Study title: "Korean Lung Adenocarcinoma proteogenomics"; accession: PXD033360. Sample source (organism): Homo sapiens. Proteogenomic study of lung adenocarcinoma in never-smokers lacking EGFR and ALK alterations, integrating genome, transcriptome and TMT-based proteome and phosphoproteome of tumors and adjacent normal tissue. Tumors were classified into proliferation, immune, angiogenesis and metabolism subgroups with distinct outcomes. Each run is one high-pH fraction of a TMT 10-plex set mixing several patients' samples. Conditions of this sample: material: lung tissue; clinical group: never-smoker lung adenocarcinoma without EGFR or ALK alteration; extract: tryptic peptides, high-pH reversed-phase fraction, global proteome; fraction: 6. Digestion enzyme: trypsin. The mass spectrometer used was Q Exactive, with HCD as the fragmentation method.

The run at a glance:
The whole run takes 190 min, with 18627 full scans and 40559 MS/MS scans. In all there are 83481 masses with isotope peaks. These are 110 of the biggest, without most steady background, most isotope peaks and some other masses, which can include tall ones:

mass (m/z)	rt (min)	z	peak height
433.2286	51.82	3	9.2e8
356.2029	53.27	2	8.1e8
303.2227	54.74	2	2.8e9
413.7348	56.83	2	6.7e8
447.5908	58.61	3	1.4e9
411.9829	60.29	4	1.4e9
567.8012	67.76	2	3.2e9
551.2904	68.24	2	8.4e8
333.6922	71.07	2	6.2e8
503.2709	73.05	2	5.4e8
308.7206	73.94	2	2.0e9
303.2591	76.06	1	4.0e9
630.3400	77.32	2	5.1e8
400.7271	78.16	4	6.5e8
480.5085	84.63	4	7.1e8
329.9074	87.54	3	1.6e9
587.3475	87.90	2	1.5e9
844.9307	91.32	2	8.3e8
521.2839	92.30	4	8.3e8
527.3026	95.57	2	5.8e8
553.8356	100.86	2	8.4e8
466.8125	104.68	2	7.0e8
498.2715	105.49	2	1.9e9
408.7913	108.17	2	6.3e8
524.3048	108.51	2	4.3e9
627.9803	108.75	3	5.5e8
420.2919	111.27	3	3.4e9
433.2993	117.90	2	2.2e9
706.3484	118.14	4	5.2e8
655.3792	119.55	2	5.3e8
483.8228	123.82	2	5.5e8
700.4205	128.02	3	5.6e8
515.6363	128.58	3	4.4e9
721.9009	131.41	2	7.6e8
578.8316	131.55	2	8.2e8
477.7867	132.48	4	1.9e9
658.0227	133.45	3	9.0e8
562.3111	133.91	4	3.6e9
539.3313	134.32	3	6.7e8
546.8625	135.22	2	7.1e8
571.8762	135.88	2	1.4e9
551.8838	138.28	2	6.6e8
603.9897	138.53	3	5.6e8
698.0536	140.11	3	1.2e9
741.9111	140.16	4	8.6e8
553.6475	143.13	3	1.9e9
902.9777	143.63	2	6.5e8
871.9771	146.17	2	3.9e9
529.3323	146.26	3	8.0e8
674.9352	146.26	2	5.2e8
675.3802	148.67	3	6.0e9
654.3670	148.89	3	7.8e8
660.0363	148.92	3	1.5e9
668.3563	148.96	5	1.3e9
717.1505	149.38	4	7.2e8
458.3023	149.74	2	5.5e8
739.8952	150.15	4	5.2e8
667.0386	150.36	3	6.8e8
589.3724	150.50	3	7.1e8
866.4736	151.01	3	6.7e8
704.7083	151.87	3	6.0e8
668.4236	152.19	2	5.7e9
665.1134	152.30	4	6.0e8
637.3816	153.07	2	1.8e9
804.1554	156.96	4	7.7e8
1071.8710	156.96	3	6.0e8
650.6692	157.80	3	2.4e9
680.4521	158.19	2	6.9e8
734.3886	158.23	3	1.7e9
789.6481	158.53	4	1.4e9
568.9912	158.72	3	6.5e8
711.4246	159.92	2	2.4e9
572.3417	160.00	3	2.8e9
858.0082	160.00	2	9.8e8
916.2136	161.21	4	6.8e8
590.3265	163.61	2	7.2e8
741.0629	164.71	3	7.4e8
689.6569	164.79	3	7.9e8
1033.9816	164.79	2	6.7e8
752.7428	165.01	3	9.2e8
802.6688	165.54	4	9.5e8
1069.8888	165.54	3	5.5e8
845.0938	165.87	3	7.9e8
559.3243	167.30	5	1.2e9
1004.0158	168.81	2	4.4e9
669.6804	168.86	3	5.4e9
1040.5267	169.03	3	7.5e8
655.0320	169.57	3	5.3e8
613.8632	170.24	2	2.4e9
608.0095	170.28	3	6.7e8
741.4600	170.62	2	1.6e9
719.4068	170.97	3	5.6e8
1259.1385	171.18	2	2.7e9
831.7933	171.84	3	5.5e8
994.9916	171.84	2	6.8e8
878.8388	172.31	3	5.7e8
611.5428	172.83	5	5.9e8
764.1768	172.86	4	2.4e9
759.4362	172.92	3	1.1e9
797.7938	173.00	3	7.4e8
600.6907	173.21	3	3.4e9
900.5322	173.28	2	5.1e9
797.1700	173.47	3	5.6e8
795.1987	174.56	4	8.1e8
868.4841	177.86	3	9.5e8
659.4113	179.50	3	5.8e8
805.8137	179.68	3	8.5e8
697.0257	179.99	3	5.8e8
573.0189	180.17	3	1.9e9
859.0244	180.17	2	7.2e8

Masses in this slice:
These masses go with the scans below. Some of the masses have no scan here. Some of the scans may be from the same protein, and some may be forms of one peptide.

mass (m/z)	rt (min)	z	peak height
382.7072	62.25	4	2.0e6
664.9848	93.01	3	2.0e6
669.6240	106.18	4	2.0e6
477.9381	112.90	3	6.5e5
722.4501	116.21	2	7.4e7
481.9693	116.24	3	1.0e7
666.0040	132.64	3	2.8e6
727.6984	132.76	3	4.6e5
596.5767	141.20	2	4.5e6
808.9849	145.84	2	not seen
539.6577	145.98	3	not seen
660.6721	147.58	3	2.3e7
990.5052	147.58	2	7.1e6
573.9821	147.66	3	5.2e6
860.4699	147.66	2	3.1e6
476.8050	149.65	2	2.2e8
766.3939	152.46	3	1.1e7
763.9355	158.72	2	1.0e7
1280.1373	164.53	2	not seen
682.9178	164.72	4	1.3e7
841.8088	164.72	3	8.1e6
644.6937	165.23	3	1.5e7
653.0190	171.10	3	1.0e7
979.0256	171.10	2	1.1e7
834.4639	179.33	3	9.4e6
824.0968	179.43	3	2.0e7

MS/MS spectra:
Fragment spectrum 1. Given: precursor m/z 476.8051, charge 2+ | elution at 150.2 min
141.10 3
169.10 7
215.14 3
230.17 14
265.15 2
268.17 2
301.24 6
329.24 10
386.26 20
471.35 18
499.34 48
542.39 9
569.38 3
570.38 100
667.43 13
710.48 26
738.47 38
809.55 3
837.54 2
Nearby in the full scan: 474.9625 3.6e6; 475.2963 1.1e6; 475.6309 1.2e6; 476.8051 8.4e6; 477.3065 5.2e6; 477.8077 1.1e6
Putative IDs:
- [TMT6plex]-VGLAPAVP [very high, 99%]
Source protein: Cathepsin E (CTSE, P14091)
Fragment assignments: y2 215.14, b1 329.24, b2 386.26, b3 499.34, b4 570.38, b5 667.43, b6 738.47, b7 837.54, y3-H2O 268.17, a1 301.24, a3 471.35, a4 542.39, a6 710.48, a7 809.55, internal AP-CO 141.10, internal AP 169.10, cleaved tag 230.17

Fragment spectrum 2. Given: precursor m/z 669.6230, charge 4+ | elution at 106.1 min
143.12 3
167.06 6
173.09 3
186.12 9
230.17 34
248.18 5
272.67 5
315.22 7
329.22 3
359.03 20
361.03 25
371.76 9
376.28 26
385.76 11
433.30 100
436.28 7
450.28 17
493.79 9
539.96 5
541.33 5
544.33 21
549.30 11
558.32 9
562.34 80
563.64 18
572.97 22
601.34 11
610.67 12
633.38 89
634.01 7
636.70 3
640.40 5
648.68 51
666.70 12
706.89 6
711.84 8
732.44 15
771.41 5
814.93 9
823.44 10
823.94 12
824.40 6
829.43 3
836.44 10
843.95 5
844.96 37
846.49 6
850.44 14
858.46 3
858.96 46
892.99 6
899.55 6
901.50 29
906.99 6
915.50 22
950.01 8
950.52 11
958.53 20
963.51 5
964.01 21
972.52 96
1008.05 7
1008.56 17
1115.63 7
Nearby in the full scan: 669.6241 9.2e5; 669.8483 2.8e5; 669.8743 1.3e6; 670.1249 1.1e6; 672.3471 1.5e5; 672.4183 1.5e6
Putative IDs:
- [TMT6plex]-RATVLESEGTRESAINVAEGK[TMT6plex] [very high, 99%]
Source protein: Stomatin-like protein 2, mitochondrial (STOML2, Q9UJZ1)
Fragment assignments: y1 376.28, y2 433.30, y3 562.34, y4 633.38, y5 732.44, y6 846.49, b4++ 329.22, b5++ 385.76, b6 899.55, b6++ 450.28, b7++ 493.79, b8 1115.63, b8++ 558.32, b13++ 823.44, b13+++ 549.30, b14++ 858.96, b14+++ 572.97, b15++ 915.50, b15+++ 610.67, b16++ 972.52, b16+++ 648.68, y3-H2O 544.33, y3-H2O++ 272.67, y14-H2O++ 836.44, b3-NH3 541.33, b4-NH3 640.40, b11-NH3++ 706.89, b12-NH3++ 771.41, b13-NH3++ 814.93, b14-NH3++ 850.44, b15-NH3++ 906.99, b16-H2O++ 963.51, b16-NH3++ 964.01, internal AT 173.09, cleaved tag 230.17, b13++ isotope 823.94

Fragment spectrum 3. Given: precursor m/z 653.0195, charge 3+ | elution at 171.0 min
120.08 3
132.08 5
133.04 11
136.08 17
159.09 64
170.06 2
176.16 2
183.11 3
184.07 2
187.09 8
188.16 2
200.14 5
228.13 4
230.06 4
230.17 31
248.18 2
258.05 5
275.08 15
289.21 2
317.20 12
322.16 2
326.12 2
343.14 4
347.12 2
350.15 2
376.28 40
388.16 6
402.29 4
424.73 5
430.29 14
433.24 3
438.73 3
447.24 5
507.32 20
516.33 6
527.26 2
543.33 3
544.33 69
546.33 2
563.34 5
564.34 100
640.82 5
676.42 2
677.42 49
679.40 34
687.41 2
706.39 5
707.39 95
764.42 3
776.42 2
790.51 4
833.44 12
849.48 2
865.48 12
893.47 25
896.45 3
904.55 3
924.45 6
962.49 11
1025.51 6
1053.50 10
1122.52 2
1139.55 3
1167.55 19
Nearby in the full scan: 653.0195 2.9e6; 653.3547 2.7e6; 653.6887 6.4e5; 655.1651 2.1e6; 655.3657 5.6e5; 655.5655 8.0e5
Putative IDs:
- [TMT6plex]-SLNYWC[Carbamidomethyl]NLLGMK[TMT6plex] [very high, 99%]
Source protein: Isoform 2 of Glyoxalase domain-containing protein 4 (GLOD4, Q9HC38-2) (or a close relative)
Fragment assignments: y1 376.28, y2 507.32, y3 564.34, y4 677.42, y5 790.51, y6 904.55, b1 317.20, b2 430.29, b3 544.33, b4 707.39, b5 893.47, b6 1053.50, b7 1167.55, y3-H2O 546.33, a1 289.21, a2 402.29, a3 516.33, a4 679.40, a5 865.48, a6 1025.51, a7 1139.55, internal LN-CO 200.14, internal LN 228.13, internal C[Carbamidomethyl]N 275.08, internal YW-CO 322.16, internal WC[Carbamidomethyl] 347.12, internal YW 350.15, internal C[Carbamidomethyl]NL 388.16, imm. C(cam) 133.04, imm. Y 136.08, imm. W 159.09, cleaved tag 230.17

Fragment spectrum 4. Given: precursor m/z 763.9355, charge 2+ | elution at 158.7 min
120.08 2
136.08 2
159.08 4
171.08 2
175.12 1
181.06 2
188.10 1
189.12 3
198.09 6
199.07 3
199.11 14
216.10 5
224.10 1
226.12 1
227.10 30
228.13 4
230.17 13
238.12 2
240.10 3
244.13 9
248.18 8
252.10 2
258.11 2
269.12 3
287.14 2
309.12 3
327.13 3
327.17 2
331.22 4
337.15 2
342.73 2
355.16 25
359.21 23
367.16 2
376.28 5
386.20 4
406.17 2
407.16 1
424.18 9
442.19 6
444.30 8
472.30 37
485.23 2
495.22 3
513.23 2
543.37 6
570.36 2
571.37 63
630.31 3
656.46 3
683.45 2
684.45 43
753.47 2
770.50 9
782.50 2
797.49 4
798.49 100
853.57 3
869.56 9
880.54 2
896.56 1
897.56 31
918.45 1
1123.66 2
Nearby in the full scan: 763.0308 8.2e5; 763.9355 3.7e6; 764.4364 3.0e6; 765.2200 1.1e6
Putative IDs:
- [TMT6plex]-EIVINVPEQSAV [very high, 99%]
Source protein: Stomatin-like protein 2, mitochondrial (STOML2, Q9UJZ1)
Fragment assignments: y2 189.12, y6 630.31, b1 359.21, b2 472.30, b3 571.37, b4 684.45, b5 798.49, b6 897.56, b8 1123.66, y4-H2O 386.20, b6-NH3 880.54, a1 331.22, a2 444.30, a3 543.37, a4 656.46, a5 770.50, a6 869.56, internal SA 159.08, internal QS-CO 188.10, internal QS-H2O 198.09, internal PE-CO 199.11, internal QS 216.10, internal PE 227.10, internal IN 228.13, internal EQ-H2O 240.10, internal EQ 258.11, internal QSA-H2O 269.12, internal QSA 287.14, internal PEQ-H2O 337.15, internal PEQ 355.16, internal PEQS 442.19, internal PEQSA 513.23, cleaved tag 230.17

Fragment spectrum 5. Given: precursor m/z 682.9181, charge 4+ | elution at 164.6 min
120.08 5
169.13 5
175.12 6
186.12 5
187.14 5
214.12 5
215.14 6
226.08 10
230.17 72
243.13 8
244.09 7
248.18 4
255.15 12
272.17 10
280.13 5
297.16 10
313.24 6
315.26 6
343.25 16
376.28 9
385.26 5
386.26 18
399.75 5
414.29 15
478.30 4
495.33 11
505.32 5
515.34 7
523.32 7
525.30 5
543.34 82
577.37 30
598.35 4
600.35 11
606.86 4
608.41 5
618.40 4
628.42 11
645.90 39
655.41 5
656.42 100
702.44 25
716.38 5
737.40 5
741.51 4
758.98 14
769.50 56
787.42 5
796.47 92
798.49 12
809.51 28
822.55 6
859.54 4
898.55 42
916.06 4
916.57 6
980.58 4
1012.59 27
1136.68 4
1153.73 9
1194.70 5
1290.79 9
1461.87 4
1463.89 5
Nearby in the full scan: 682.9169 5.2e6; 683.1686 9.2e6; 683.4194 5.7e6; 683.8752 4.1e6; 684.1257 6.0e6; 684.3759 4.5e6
Putative IDs:
- [TMT6plex]-IAELLENVTLIHK[TMT6plex]PVSLQPR [very high, 99%]
Source protein: Ubiquitin carboxyl-terminal hydrolase 10 (USP10, Q14694)
Fragment assignments: y1 175.12, y2 272.17, y5 600.35, y7 796.47, y8 1153.73, y8++ 577.37, y9 1290.79, y9++ 645.90, y10++ 702.44, y11++ 758.98, y12++ 809.51, y14++ 916.06, y15++ 980.58, b1 343.25, b2 414.29, b3 543.34, b4 656.42, b5 769.50, b6 898.55, b7 1012.59, y2-NH3 255.15, b9-H2O 1194.70, a1 315.26, a3 515.34, a4 628.42, a5 741.51, internal NV-CO 186.12, internal TL-CO 187.14, internal NV 214.12, internal TL 215.14, internal EN-H2O 226.08, internal EL 243.13, internal EN 244.09, internal HK[TMT6plex] 495.33, internal PVSLQ 525.30, internal IHK[TMT6plex] 608.41, cleaved tag 230.17, y14++ isotope 916.57

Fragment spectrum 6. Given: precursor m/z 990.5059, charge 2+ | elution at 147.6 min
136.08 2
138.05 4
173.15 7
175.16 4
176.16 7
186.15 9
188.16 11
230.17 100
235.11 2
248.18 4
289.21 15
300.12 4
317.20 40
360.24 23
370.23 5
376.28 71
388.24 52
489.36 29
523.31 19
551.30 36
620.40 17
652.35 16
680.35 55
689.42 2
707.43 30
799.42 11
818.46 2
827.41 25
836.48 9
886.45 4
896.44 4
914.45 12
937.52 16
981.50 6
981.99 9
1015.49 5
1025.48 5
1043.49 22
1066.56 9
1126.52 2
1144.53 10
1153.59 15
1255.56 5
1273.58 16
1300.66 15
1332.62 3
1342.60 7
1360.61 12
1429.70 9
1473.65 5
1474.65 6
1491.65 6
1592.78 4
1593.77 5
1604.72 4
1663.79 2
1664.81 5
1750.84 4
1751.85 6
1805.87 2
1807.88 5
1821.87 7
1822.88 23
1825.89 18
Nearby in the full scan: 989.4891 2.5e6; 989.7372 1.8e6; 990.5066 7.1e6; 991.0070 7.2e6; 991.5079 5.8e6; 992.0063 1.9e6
Putative IDs:
- [TMT6plex]-SAYEFSETESMLK[TMT6plex] [very high, 99%]
Source protein: Leukotriene A-4 hydrolase (LTA4H, P09960)
Fragment assignments: y1 376.28, y2 489.36, y3 620.40, y4 707.43, y5 836.48, y6 937.52, y7 1066.56, y8 1153.59, y9 1300.66, y10 1429.70, y11 1592.78, b1 317.20, b2 388.24, b3 551.30, b4 680.35, b5 827.41, b6 914.45, b7 1043.49, b8 1144.53, b9 1273.58, b10 1360.61, b11 1491.65, b12 1604.72, y4-H2O 689.42, y5-H2O 818.46, b2-H2O 370.23, b6-H2O 896.44, b7-H2O 1025.48, b8-H2O 1126.52, b9-H2O 1255.56, b10-H2O 1342.60, b11-H2O 1473.65, a1 289.21, a2 360.24, a3 523.31, a4 652.35, a5 799.42, a6 886.45, a7 1015.49, a10 1332.62, precursor-H2O++ 981.50, precursor-NH3++ 981.99, internal AY 235.11, imm. Y 136.08, cleaved tag 230.17, b11-H2O isotope 1474.65, y11 isotope 1593.77

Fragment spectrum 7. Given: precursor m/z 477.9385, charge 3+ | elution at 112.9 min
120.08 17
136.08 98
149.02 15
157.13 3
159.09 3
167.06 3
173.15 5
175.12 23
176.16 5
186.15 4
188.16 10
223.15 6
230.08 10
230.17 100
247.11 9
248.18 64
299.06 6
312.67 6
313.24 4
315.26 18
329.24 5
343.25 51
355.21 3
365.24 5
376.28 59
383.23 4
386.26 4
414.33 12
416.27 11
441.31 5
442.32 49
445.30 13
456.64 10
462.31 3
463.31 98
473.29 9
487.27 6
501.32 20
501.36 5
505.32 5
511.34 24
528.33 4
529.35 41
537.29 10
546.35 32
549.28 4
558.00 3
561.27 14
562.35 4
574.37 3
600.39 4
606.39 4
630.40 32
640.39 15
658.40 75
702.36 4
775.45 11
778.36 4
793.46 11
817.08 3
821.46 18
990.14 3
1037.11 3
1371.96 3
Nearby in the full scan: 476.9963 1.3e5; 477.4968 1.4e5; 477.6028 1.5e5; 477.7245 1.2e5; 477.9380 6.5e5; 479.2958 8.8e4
Putative IDs: not identified

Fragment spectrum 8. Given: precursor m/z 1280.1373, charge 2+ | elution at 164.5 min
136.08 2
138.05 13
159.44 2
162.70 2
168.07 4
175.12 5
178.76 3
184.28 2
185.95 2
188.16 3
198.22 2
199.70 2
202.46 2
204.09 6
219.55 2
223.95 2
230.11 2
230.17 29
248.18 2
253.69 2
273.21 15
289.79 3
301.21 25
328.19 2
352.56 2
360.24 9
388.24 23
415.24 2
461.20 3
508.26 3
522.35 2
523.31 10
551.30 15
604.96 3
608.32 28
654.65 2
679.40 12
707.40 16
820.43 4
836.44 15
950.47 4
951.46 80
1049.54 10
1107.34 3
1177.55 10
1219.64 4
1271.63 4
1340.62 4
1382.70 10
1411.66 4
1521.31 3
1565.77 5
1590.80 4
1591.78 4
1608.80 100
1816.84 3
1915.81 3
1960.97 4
Putative IDs:
- [TMT6plex]-ASYGVEDPEYAVTQLAQTTMR [very high, 99%]
Source protein: Stomatin-like protein 2, mitochondrial (STOML2, Q9UJZ1)
Fragment assignments: y1 175.12, y4 508.26, y7 820.43, y9 1049.54, y11 1219.64, y12 1382.70, y14 1608.80, b1 301.21, b2 388.24, b3 551.30, b4 608.32, b5 707.40, b6 836.44, b7 951.46, b9 1177.55, b10 1340.62, b11 1411.66, y14-H2O 1590.80, y14-NH3 1591.78, a1 273.21, a2 360.24, a3 523.31, a5 679.40, internal TQ 230.11, internal PEYA 461.20, imm. Y 136.08, cleaved tag 230.17

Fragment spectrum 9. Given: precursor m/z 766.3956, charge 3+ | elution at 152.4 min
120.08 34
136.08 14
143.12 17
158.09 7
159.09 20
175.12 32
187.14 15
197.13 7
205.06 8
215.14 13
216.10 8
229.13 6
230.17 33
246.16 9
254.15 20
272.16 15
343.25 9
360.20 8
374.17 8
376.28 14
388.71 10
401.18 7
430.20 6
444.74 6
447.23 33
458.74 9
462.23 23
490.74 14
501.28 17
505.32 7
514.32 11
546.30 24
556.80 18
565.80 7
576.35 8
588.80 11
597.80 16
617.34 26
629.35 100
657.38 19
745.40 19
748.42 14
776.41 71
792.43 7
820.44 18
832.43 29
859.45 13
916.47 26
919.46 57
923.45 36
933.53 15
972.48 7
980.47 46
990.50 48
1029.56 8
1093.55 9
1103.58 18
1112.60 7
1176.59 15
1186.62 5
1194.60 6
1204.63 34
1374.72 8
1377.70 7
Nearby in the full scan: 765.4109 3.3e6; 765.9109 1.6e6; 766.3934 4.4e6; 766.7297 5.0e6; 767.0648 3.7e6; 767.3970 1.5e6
Putative IDs:
- [TMT6plex]-LGNDFM[Oxidation]GITLASSQAVSNAR [very high, 99%]
Source protein: Isoform 2 of Glyoxalase domain-containing protein 4 (GLOD4, Q9HC38-2) (or a close relative)
Fragment assignments: y1 175.12, y2 246.16, y3 360.20, y4 447.23, y5 546.30, y6 617.34, y7 745.40, y8 832.43, y9 919.46, y10 990.50, y11 1103.58, y12 1204.63, b1 343.25, b3 514.32, b4 629.35, b5 776.41, b6 923.45, b7 980.47, b8 1093.55, b9 1194.60, y1-NH3 158.09, y2-NH3 229.13, y4-NH3 430.20, y10-H2O 972.48, y12-H2O 1186.62, b6-CH4SO 859.45, b7-CH4SO 916.47, b8-CH4SO 1029.56, b9-H2O 1176.59, a5 748.42, internal IT-CO 187.14, internal IT-H2O 197.13, internal M[Oxidation]G 205.06, internal IT 215.14, internal SQ 216.10, internal GIT-H2O 254.15, internal GIT 272.16, internal ASSQ 374.17, imm. F 120.08, cleaved tag 230.17

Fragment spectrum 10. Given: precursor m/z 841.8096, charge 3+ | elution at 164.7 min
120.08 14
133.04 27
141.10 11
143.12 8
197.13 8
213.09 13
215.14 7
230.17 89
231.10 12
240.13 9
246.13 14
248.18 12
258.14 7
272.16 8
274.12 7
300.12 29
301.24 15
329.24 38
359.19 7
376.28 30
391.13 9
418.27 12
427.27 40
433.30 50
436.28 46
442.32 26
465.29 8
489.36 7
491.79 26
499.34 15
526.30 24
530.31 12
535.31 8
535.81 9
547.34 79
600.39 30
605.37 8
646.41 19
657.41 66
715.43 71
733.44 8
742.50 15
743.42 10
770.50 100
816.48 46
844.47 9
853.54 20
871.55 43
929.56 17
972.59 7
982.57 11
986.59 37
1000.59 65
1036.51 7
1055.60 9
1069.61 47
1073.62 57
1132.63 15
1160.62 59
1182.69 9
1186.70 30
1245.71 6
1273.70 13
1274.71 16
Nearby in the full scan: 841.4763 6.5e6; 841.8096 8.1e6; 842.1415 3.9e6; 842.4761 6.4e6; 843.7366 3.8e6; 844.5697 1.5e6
Putative IDs:
- [TMT6plex]-VLGTGLTEC[Carbamidomethyl]ILSGIM[Oxidation]SVNGK[TMT6plex] [high, 90%]
Source protein: Rab GDP dissociation inhibitor beta (GDI2, P50395) (or a close relative)
Fragment assignments: y1 376.28, y2 433.30, y3 547.34, y4 646.41, y5 733.44, b1 329.24, b2 442.32, b3 499.34, b4 600.39, b5 657.41, b6 770.50, b7 871.55, b8 1000.59, b9 1160.62, b10 1273.70, y3-NH3 530.31, y5-H2O 715.43, y6-CH4SO 816.48, y7-CH4SO 929.56, y8-CH4SO 986.59, y9-CH4SO 1073.62, y10-CH4SO 1186.70, b7-H2O 853.54, b8-H2O 982.57, a1 301.24, a6 742.50, a8 972.59, a9 1132.63, a10 1245.71, internal LT-H2O 197.13, internal TE-H2O 213.09, internal LT 215.14, internal TE 231.10, internal LSG-H2O 240.13, internal C[Carbamidomethyl]I-CO 246.13, internal LSG 258.14, internal LGT 272.16, internal C[Carbamidomethyl]I 274.12, internal TEC[Carbamidomethyl] 391.13, imm. C(cam) 133.04, cleaved tag 230.17, b10 isotope 1274.71

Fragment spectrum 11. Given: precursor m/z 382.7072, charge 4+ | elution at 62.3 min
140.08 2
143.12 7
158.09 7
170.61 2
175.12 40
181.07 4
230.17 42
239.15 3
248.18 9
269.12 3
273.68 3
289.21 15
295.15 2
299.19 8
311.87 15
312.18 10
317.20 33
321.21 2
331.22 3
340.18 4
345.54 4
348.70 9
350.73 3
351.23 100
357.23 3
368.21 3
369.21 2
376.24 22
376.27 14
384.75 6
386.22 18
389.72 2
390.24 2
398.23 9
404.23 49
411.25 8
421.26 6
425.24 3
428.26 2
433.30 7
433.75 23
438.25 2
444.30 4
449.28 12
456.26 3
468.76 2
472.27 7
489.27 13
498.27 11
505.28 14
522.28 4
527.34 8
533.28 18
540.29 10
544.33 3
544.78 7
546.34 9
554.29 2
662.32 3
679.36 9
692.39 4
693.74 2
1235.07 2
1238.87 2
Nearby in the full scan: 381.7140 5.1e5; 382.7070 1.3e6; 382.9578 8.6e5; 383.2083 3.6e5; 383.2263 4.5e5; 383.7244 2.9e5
Putative IDs:
- [TMT6plex]-SSEEAVREVHR [very high, 99%]
Source protein: Tubulin polymerization-promoting protein (TPPP, O94811)
Fragment assignments: y1 175.12, y2 312.18, y3 411.25, y4 540.29, y5++ 348.70, y6++ 398.23, y7++ 433.75, y8++ 498.27, b1 317.20, b2 404.23, b3 533.28, b4 662.32, y1-NH3 158.09, y2-NH3 295.15, y4-H2O 522.28, y5-NH3 679.36, y5-NH3++ 340.18, y6-NH3++ 389.72, y7-NH3++ 425.24, y8-H2O++ 489.27, b2-H2O 386.22, a1 289.21, a2 376.24, a3 505.28, internal EAVR 456.26, cleaved tag 230.17

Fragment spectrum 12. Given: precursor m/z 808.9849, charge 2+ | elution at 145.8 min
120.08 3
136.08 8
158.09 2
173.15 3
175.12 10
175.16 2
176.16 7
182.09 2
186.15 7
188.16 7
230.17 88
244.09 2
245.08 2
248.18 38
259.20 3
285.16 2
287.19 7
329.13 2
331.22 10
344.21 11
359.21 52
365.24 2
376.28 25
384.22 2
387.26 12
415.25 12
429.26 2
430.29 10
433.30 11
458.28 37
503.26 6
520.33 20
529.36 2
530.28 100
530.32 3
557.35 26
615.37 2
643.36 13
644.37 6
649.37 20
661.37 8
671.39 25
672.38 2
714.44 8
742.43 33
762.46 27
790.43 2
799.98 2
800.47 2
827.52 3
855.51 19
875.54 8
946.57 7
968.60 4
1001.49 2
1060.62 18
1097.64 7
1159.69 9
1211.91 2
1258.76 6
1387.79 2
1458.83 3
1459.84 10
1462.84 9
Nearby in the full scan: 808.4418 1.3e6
Putative IDs:
- [TMT6plex]-EVVNAIIESGK[TMT6plex] [very high, 99%]
Source protein: LanC-like protein 2 (LANCL2, Q9NS86)
Fragment assignments: y1 376.28, y2 433.30, y3 520.33, y4 649.37, y5 762.46, y6 875.54, y7 946.57, y8 1060.62, y9 1159.69, y10 1258.76, b1 359.21, b2 458.28, b3 557.35, b4 671.39, b5 742.43, b6 855.51, b7 968.60, b8 1097.64, y6-H2O++ 429.26, a1 331.22, a2 430.29, a3 529.36, a5 714.44, a6 827.52, precursor-H2O++ 799.98, precursor-NH3++ 800.47, internal VNA 285.16, internal VVNA 384.22, cleaved tag 230.17

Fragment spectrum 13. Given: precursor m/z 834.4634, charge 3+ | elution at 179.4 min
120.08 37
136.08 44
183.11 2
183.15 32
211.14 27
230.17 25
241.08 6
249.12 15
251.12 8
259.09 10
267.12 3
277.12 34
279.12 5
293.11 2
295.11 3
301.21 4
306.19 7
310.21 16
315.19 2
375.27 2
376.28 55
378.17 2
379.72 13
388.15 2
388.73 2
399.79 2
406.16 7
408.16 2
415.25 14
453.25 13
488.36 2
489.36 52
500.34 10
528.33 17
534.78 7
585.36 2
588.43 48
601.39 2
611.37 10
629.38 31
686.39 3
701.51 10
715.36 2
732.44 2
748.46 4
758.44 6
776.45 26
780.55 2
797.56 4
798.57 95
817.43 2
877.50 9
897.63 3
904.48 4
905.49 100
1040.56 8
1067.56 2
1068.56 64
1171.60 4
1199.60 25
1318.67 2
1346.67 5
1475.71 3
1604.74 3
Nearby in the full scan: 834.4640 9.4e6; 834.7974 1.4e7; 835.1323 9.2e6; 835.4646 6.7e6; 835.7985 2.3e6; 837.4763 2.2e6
Putative IDs:
- [TMT6plex]-ANITFEYMFEEVPIVIK[TMT6plex] [very high, 99%]
Source protein: Eukaryotic translation initiation factor 3 subunit H (EIF3H, O15372)
Fragment assignments: y1 376.28, y2 489.36, y3 588.43, y4 701.51, y5 798.57, y5++ 399.79, y6 897.63, b1 301.21, b2 415.25, b3 528.33, b4 629.38, b5 776.45, b6 905.49, b7 1068.56, b8 1199.60, b9 1346.67, b10 1475.71, b11 1604.74, b4-H2O 611.37, b5-H2O 758.44, a3 500.34, a4 601.39, a5 748.46, a6 877.50, a7 1040.56, a8 1171.60, a9 1318.67, internal PI-CO 183.15, internal PI 211.14, internal EE-H2O 241.08, internal TF 249.12, internal MF-CO 251.12, internal EE 259.09, internal YM-CO 267.12, internal FE 277.12, internal MF 279.12, internal EY 293.11, internal YM 295.11, internal VPI 310.21, internal TFE 378.17, internal FEE-H2O 388.15, internal FEE 406.16, internal MFE 408.16, imm. F 120.08, imm. Y 136.08, cleaved tag 230.17

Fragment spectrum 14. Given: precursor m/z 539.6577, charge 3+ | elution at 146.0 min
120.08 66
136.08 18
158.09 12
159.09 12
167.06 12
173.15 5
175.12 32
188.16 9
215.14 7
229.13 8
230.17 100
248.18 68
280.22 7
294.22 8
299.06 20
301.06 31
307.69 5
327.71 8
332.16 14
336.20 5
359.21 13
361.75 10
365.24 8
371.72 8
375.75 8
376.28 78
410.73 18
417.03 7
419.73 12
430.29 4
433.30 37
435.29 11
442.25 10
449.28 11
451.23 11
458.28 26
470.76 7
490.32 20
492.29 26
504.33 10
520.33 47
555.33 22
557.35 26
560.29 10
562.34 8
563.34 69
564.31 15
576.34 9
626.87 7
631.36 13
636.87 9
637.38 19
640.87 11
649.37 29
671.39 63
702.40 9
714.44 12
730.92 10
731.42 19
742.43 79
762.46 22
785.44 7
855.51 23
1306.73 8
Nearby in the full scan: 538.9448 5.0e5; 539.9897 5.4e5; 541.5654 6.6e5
The same neutral mass as scan 12, at another charge and at about the same time. Recurring here: scan 12's b4, b5, b6, y1, y2, y3, y4 and y5.
Putative IDs:
- [TMT6plex]-EVVNAIIESGK[TMT6plex] [very high, 99%]
Source protein: LanC-like protein 2 (LANCL2, Q9NS86)
Fragment assignments: y1 376.28, y2 433.30, y3 520.33, y4 649.37, y5 762.46, b1 359.21, b2 458.28, b3 557.35, b4 671.39, b5 742.43, b6 855.51, y4-H2O 631.36, a2 430.29, a5 714.44, cleaved tag 230.17

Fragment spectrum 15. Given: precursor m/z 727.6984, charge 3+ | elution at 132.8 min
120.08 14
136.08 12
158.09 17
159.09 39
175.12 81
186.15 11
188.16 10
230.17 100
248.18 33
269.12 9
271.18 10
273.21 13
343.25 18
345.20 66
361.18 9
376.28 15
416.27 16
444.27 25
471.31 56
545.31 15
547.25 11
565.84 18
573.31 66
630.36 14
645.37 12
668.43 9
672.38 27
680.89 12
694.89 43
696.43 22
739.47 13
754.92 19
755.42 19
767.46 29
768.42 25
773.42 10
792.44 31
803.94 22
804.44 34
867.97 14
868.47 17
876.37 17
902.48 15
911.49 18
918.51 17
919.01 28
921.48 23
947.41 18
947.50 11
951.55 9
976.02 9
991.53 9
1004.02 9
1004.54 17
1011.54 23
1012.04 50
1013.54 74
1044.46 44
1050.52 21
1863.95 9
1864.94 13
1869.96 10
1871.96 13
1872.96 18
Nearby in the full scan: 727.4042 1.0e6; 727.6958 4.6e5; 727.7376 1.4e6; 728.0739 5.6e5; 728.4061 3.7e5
Putative IDs:
- [TMT6plex]-LQPQAPSWPAAEEGEGER [very high, 99%]
Source protein: AP-5 complex subunit beta-1 (AP5B1, Q2VPB7)
Fragment assignments: y1 175.12, y3 361.18, y5 547.25, y8 876.37, y9 947.41, y10 1044.46, b1 343.25, b2 471.31, b4 696.43, b5 767.46, b7 951.55, y1-NH3 158.09, a4 668.43, a5 739.47, imm. W 159.09, cleaved tag 230.17

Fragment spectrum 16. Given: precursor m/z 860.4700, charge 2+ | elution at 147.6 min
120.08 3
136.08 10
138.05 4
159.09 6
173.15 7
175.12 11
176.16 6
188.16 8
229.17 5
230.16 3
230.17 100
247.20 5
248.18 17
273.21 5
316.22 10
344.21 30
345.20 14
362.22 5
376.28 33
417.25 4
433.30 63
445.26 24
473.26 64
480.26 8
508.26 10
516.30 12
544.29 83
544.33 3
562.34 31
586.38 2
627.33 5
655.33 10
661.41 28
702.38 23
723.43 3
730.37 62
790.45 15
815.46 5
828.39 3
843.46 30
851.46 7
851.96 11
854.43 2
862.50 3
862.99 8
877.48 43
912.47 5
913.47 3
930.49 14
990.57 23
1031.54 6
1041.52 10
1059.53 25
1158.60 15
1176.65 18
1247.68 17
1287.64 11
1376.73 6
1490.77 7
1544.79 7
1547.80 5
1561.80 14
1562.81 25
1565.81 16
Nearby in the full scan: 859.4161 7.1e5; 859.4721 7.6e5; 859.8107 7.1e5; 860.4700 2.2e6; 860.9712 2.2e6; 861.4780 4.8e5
Putative IDs:
- [TMT6plex]-NEAWLSEVEGK[TMT6plex] [very high, 99%]
Source protein: Formin-binding protein 1-like (FNBP1L, Q5T0N5)
Fragment assignments: y1 376.28, y2 433.30, y3 562.34, y4 661.41, y5 790.45, y6 877.48, y7 990.57, y8 1176.65, y9 1247.68, y10 1376.73, b1 344.21, b2 473.26, b3 544.29, b4 730.37, b5 843.46, b6 930.49, b7 1059.53, b8 1158.60, b9 1287.64, y3-H2O 544.33, b6-H2O 912.47, b6-NH3 913.47, b7-H2O 1041.52, a1 316.22, a2 445.26, a3 516.30, a4 702.38, a5 815.46, a7 1031.54, precursor-H2O++ 851.46, precursor-NH3++ 851.96, imm. W 159.09, cleaved tag 230.17

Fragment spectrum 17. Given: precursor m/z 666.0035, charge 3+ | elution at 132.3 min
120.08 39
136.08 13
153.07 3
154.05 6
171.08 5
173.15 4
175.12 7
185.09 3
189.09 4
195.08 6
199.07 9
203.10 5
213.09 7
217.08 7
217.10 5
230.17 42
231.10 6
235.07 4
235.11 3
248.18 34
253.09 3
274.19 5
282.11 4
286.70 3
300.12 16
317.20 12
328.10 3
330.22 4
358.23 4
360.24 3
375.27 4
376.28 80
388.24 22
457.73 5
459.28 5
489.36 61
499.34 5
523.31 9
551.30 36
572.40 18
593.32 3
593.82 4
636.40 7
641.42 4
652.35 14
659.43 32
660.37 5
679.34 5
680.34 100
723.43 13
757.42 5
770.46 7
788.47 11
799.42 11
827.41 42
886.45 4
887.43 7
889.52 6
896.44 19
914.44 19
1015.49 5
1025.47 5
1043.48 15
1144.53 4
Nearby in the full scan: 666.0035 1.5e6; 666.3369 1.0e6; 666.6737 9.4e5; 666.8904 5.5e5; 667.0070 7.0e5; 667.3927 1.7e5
Compared with scan 6, the neutral mass is about 15.99 Da heavier. Shared peaks include that scan's b3, b4, b5, b6, b7, b8, y1 and y2. Moved by the same mass: scan 6's y3 to 636.40, y4 to 723.43.
Putative IDs:
- [TMT6plex]-SAYEFSETESM[Oxidation]LK[TMT6plex] [very high, 99%]
Source protein: Leukotriene A-4 hydrolase (LTA4H, P09960)
Fragment assignments: y1 376.28, y2 489.36, y3 636.40, y4 723.43, b1 317.20, b2 388.24, b3 551.30, b4 680.34, b5 827.41, b6 914.44, b7 1043.48, b8 1144.53, y3-CH4SO 572.40, y4-CH4SO 659.43, y5-CH4SO 788.47, y6-CH4SO 889.52, b6-H2O 896.44, b7-H2O 1025.47, a2 360.24, a3 523.31, a4 652.35, a5 799.42, a6 886.45, a7 1015.49, internal SE-CO 189.09, internal SE-H2O 199.07, internal ET-CO 203.10, internal ET-H2O 213.09, internal SE 217.08, internal ET 231.10, internal SM[Oxidation] 235.07, internal AY 235.11, imm. F 120.08, imm. Y 136.08, cleaved tag 230.17

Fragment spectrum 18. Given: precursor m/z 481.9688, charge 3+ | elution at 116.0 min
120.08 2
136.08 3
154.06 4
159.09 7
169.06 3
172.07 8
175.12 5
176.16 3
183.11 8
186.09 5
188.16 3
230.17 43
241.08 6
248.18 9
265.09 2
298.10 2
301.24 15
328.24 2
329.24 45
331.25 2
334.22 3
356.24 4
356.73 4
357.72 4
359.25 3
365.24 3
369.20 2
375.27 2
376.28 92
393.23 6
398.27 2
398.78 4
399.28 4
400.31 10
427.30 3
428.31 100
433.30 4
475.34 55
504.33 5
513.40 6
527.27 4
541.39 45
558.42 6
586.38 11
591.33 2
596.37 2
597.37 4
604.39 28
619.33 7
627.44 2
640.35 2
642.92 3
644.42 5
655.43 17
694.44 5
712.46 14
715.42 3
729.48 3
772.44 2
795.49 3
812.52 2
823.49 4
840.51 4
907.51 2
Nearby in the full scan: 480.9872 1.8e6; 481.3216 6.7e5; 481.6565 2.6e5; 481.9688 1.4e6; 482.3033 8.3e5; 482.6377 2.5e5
Putative IDs:
- [TMT6plex]-VVINGQEVK[TMT6plex] [very high, 99%]
Source protein: Leukotriene A-4 hydrolase (LTA4H, P09960)
Fragment assignments: y1 376.28, y2 475.34, y3 604.39, b1 329.24, b2 428.31, b3 541.39, b4 655.43, b5 712.46, b6 840.51, y1-NH3 359.25, y3-H2O 586.38, y4-NH3 715.42, y4-H2O++ 357.72, y5-NH3 772.44, b5-H2O 694.44, b6-NH3 823.49, a1 301.24, a2 400.31, a3 513.40, a4 627.44, a6 812.52, internal NG 172.07, internal GQ 186.09, cleaved tag 230.17

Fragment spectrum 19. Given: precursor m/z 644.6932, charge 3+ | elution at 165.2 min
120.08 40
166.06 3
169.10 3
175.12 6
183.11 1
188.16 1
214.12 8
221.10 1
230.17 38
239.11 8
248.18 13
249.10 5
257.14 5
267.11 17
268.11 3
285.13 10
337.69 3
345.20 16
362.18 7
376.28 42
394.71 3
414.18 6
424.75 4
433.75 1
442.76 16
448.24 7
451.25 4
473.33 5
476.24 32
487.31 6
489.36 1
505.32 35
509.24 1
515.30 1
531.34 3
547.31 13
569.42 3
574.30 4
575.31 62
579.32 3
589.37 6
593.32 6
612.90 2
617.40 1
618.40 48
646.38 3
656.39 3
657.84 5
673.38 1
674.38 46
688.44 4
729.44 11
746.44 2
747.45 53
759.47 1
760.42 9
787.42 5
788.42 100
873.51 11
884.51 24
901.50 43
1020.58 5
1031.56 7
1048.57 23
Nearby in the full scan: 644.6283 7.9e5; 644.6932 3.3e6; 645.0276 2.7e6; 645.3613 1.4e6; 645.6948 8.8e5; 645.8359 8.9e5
Putative IDs:
- [TMT6plex]-DMVVNLFHELEK[TMT6plex] [very high, 99%]
Source protein: Tuftelin-interacting protein 11 (TFIP11, Q9UBB9)
Fragment assignments: y1 376.28, y2 505.32, y3 618.40, y4 747.45, y5 884.51, y5++ 442.76, b1 345.20, b2 476.24, b3 575.31, b4 674.38, b5 788.42, b6 901.50, b7 1048.57, b8++ 593.32, b9++ 657.84, y2-H2O 487.31, y4-H2O 729.44, y5-H2O++ 433.75, a2 448.24, a3 547.31, a4 646.38, a5 760.42, a6 873.51, a7 1020.58, internal VN 214.12, internal HE-CO 239.11, internal HE-H2O 249.10, internal FH-CO 257.14, internal HE 267.11, internal FH 285.13, internal FHE 414.18, internal HELE 509.24, imm. F 120.08, cleaved tag 230.17

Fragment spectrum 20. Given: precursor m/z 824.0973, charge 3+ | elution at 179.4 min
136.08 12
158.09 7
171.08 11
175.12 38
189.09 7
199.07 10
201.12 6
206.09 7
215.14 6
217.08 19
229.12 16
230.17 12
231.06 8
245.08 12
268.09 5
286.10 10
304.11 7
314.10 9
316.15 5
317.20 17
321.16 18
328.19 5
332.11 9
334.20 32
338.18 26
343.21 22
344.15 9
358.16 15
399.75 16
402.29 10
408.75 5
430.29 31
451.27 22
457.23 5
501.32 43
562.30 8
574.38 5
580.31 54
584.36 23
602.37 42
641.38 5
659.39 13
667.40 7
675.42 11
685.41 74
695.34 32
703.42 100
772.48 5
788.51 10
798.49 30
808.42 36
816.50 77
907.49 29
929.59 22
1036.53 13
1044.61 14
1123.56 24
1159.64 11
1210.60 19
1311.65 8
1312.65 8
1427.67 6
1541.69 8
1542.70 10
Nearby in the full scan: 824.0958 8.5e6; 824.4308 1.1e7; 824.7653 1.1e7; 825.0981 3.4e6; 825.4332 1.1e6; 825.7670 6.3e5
Putative IDs:
- [TMT6plex]-SIATTLIDDTSSEVLDELYR [very high, 99%]
Source protein: Tumor necrosis factor alpha-induced protein 8 (TNFAIP8, O95379)
Fragment assignments: y1 175.12, y2 338.18, y3 451.27, y4 580.31, y5 695.34, y6 808.42, y7 907.49, y8 1036.53, y9 1123.56, y10 1210.60, y11 1311.65, y13 1541.69, b1 317.20, b2 430.29, b3 501.32, b4 602.37, b5 703.42, b6 816.50, b7 929.59, b8 1044.61, b9 1159.64, y1-NH3 158.09, y2-NH3 321.16, y4-H2O 562.30, b4-H2O 584.36, b5-H2O 685.41, b6-H2O 798.49, a2 402.29, a4 574.38, a5 675.42, a6 788.51, internal TS-H2O 171.08, internal TS 189.09, internal DT-H2O 199.07, internal ID-CO 201.12, internal TL 215.14, internal DT 217.08, internal ID 229.12, internal DD 231.06, internal DE 245.08, internal DTS-H2O 286.10, internal DTS 304.11, internal DDT-H2O 314.10, internal SEV 316.15, internal VLD 328.19, internal DDT 332.11, internal IDD 344.15, internal LDE 358.16, internal LIDD 457.23, imm. Y 136.08, cleaved tag 230.17, y11 isotope 1312.65, y13 isotope 1542.70

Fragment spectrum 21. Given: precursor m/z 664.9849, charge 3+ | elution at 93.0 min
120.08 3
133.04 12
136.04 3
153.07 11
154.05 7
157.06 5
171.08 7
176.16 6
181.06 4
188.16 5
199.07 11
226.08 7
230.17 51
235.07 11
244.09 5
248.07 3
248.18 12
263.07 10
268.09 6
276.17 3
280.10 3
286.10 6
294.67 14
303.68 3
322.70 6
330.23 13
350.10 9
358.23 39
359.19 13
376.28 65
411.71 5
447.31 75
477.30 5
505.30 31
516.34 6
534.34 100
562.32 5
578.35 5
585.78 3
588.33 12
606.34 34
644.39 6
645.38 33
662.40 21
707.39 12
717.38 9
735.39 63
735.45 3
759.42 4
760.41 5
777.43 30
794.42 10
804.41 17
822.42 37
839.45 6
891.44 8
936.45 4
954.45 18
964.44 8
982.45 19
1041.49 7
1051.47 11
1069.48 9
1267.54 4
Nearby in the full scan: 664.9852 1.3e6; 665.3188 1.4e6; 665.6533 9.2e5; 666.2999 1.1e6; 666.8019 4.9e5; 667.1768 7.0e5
Putative IDs:
- [TMT6plex]-QFTESC[Carbamidomethyl]SM[Oxidation]DQSAK[TMT6plex] [very high, 99%]
Source protein: Cathepsin E (CTSE, P14091)
Fragment assignments: y1 376.28, y2 447.31, y3 534.34, y4 662.40, y5 777.43, b1 358.23, b2 505.30, b3 606.34, b4 735.39, b5 822.42, b6 982.45, b7 1069.48, y3-H2O 516.34, y4-H2O 644.39, y4-NH3 645.38, y4-H2O++ 322.70, y5-H2O 759.42, y5-NH3 760.41, b3-H2O 588.33, b4-H2O 717.38, b5-H2O 804.41, b6-H2O 964.44, b7-H2O 1051.47, b9-CH4SO 1267.54, a1 330.23, a2 477.30, a3 578.35, a4 707.39, a5 794.42, a6 954.45, a7 1041.49, internal SM[Oxidation] 235.07, internal DQ 244.09, internal SC[Carbamidomethyl] 248.07, internal M[Oxidation]D 263.07, internal SM[Oxidation]D 350.10, imm. F 120.08, imm. C(cam) 133.04, cleaved tag 230.17

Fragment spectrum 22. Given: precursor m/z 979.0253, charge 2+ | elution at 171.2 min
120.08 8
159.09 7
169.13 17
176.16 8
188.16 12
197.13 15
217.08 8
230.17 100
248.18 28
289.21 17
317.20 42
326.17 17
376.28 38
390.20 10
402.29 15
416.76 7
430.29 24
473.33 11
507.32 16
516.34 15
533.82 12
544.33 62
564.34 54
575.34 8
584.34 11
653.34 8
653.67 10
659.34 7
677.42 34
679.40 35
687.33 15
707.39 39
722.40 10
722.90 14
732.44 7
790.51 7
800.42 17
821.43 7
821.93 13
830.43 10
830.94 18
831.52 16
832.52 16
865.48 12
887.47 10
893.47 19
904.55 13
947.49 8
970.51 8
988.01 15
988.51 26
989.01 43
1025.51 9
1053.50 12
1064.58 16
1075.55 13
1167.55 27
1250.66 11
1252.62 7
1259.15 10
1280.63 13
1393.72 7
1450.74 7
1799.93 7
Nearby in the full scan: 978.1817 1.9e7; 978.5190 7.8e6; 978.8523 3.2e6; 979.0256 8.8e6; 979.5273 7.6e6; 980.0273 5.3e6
The same neutral mass as scan 3, in a different charge state and at about the same time. Recurring here: scan 3's b6, b7, y1, y2, y3, y4, y5 and y6.
Putative IDs:
- [TMT6plex]-SLNYWC[Carbamidomethyl]NLLGMK[TMT6plex] [very high, 99%]
Source protein: Isoform 2 of Glyoxalase domain-containing protein 4 (GLOD4, Q9HC38-2) (or a close relative)
Fragment assignments: y1 376.28, y2 507.32, y3 564.34, y4 677.42, y5 790.51, y6 904.55, y7 1064.58, y8 1250.66, b1 317.20, b2 430.29, b3 544.33, b4 707.39, b5 893.47, b6 1053.50, b7 1167.55, b8 1280.63, b9 1393.72, b10 1450.74, a1 289.21, a2 402.29, a3 516.34, a4 679.40, a5 865.48, a6 1025.51, precursor-NH3++ 970.51, imm. W 159.09, cleaved tag 230.17

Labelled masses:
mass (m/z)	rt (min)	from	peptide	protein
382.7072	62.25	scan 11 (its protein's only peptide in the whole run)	[TMT6plex]-SSEEAVREVHR	TPPP (rests on one peptide)
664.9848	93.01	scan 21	[TMT6plex]-QFTESC[Carbamidomethyl]SM[Oxidation]DQSAK[TMT6plex]	CTSE
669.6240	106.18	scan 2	[TMT6plex]-RATVLESEGTRESAINVAEGK[TMT6plex]	STOML2
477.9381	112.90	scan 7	no label	-
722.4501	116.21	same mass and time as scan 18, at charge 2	[TMT6plex]-VVINGQEVK[TMT6plex]	LTA4H
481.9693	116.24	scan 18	[TMT6plex]-VVINGQEVK[TMT6plex]	LTA4H
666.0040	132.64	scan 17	[TMT6plex]-SAYEFSETESM[Oxidation]LK[TMT6plex]	LTA4H
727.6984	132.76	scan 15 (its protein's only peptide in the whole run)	[TMT6plex]-LQPQAPSWPAAEEGEGER	AP5B1 (rests on one peptide)
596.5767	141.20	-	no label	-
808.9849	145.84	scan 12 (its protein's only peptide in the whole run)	[TMT6plex]-EVVNAIIESGK[TMT6plex]	LANCL2 (rests on one peptide)
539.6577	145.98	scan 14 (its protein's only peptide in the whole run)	[TMT6plex]-EVVNAIIESGK[TMT6plex]	LANCL2 (rests on one peptide)
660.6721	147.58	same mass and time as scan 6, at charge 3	[TMT6plex]-SAYEFSETESMLK[TMT6plex]	LTA4H
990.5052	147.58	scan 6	[TMT6plex]-SAYEFSETESMLK[TMT6plex]	LTA4H
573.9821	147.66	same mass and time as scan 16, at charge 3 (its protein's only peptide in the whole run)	[TMT6plex]-NEAWLSEVEGK[TMT6plex]	FNBP1L (rests on one peptide)
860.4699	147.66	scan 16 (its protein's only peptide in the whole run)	[TMT6plex]-NEAWLSEVEGK[TMT6plex]	FNBP1L (rests on one peptide)
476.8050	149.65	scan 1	[TMT6plex]-VGLAPAVP	CTSE
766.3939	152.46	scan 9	[TMT6plex]-LGNDFM[Oxidation]GITLASSQAVSNAR	GLOD4 (or a close relative)
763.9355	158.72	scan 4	[TMT6plex]-EIVINVPEQSAV	STOML2
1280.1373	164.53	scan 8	[TMT6plex]-ASYGVEDPEYAVTQLAQTTMR	STOML2
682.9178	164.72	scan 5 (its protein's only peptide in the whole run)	[TMT6plex]-IAELLENVTLIHK[TMT6plex]PVSLQPR	USP10 (rests on one peptide)
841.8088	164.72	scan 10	[TMT6plex]-VLGTGLTEC[Carbamidomethyl]ILSGIM[Oxidation]SVNGK[TMT6plex]	GDI2 (or a close relative)
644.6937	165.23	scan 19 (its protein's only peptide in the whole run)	[TMT6plex]-DMVVNLFHELEK[TMT6plex]	TFIP11 (rests on one peptide)
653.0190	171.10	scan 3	[TMT6plex]-SLNYWC[Carbamidomethyl]NLLGMK[TMT6plex]	GLOD4 (or a close relative)
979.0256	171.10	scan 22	[TMT6plex]-SLNYWC[Carbamidomethyl]NLLGMK[TMT6plex]	GLOD4 (or a close relative)
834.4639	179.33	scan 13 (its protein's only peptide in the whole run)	[TMT6plex]-ANITFEYMFEEVPIVIK[TMT6plex]	EIF3H (rests on one peptide)
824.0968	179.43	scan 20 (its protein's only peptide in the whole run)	[TMT6plex]-SIATTLIDDTSSEVLDELYR	TNFAIP8 (rests on one peptide)

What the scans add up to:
- Scans 1 and 21: 2 peptides of Cathepsin E (CTSE, P14091). These scans cover residues 55-67 and 389-396 of its 396 residues.
- Scans 2, 4 and 8: 3 peptides of Stomatin-like protein 2, mitochondrial (STOML2, Q9UJZ1). These scans cover residues 81-92, 115-135 and 201-221 of its 356 residues.
- Scans 3, 9 and 22: 2 peptides of Isoform 2 of Glyoxalase domain-containing protein 4 (GLOD4, Q9HC38-2). These scans cover residues 82-101 and 151-162 of its 298 residues. Each could also come from a close relative.
- Scans 6, 17 and 18: 2 peptides of Leukotriene A-4 hydrolase (LTA4H, P09960). These scans cover residues 65-73 and 231-243 of its 611 residues.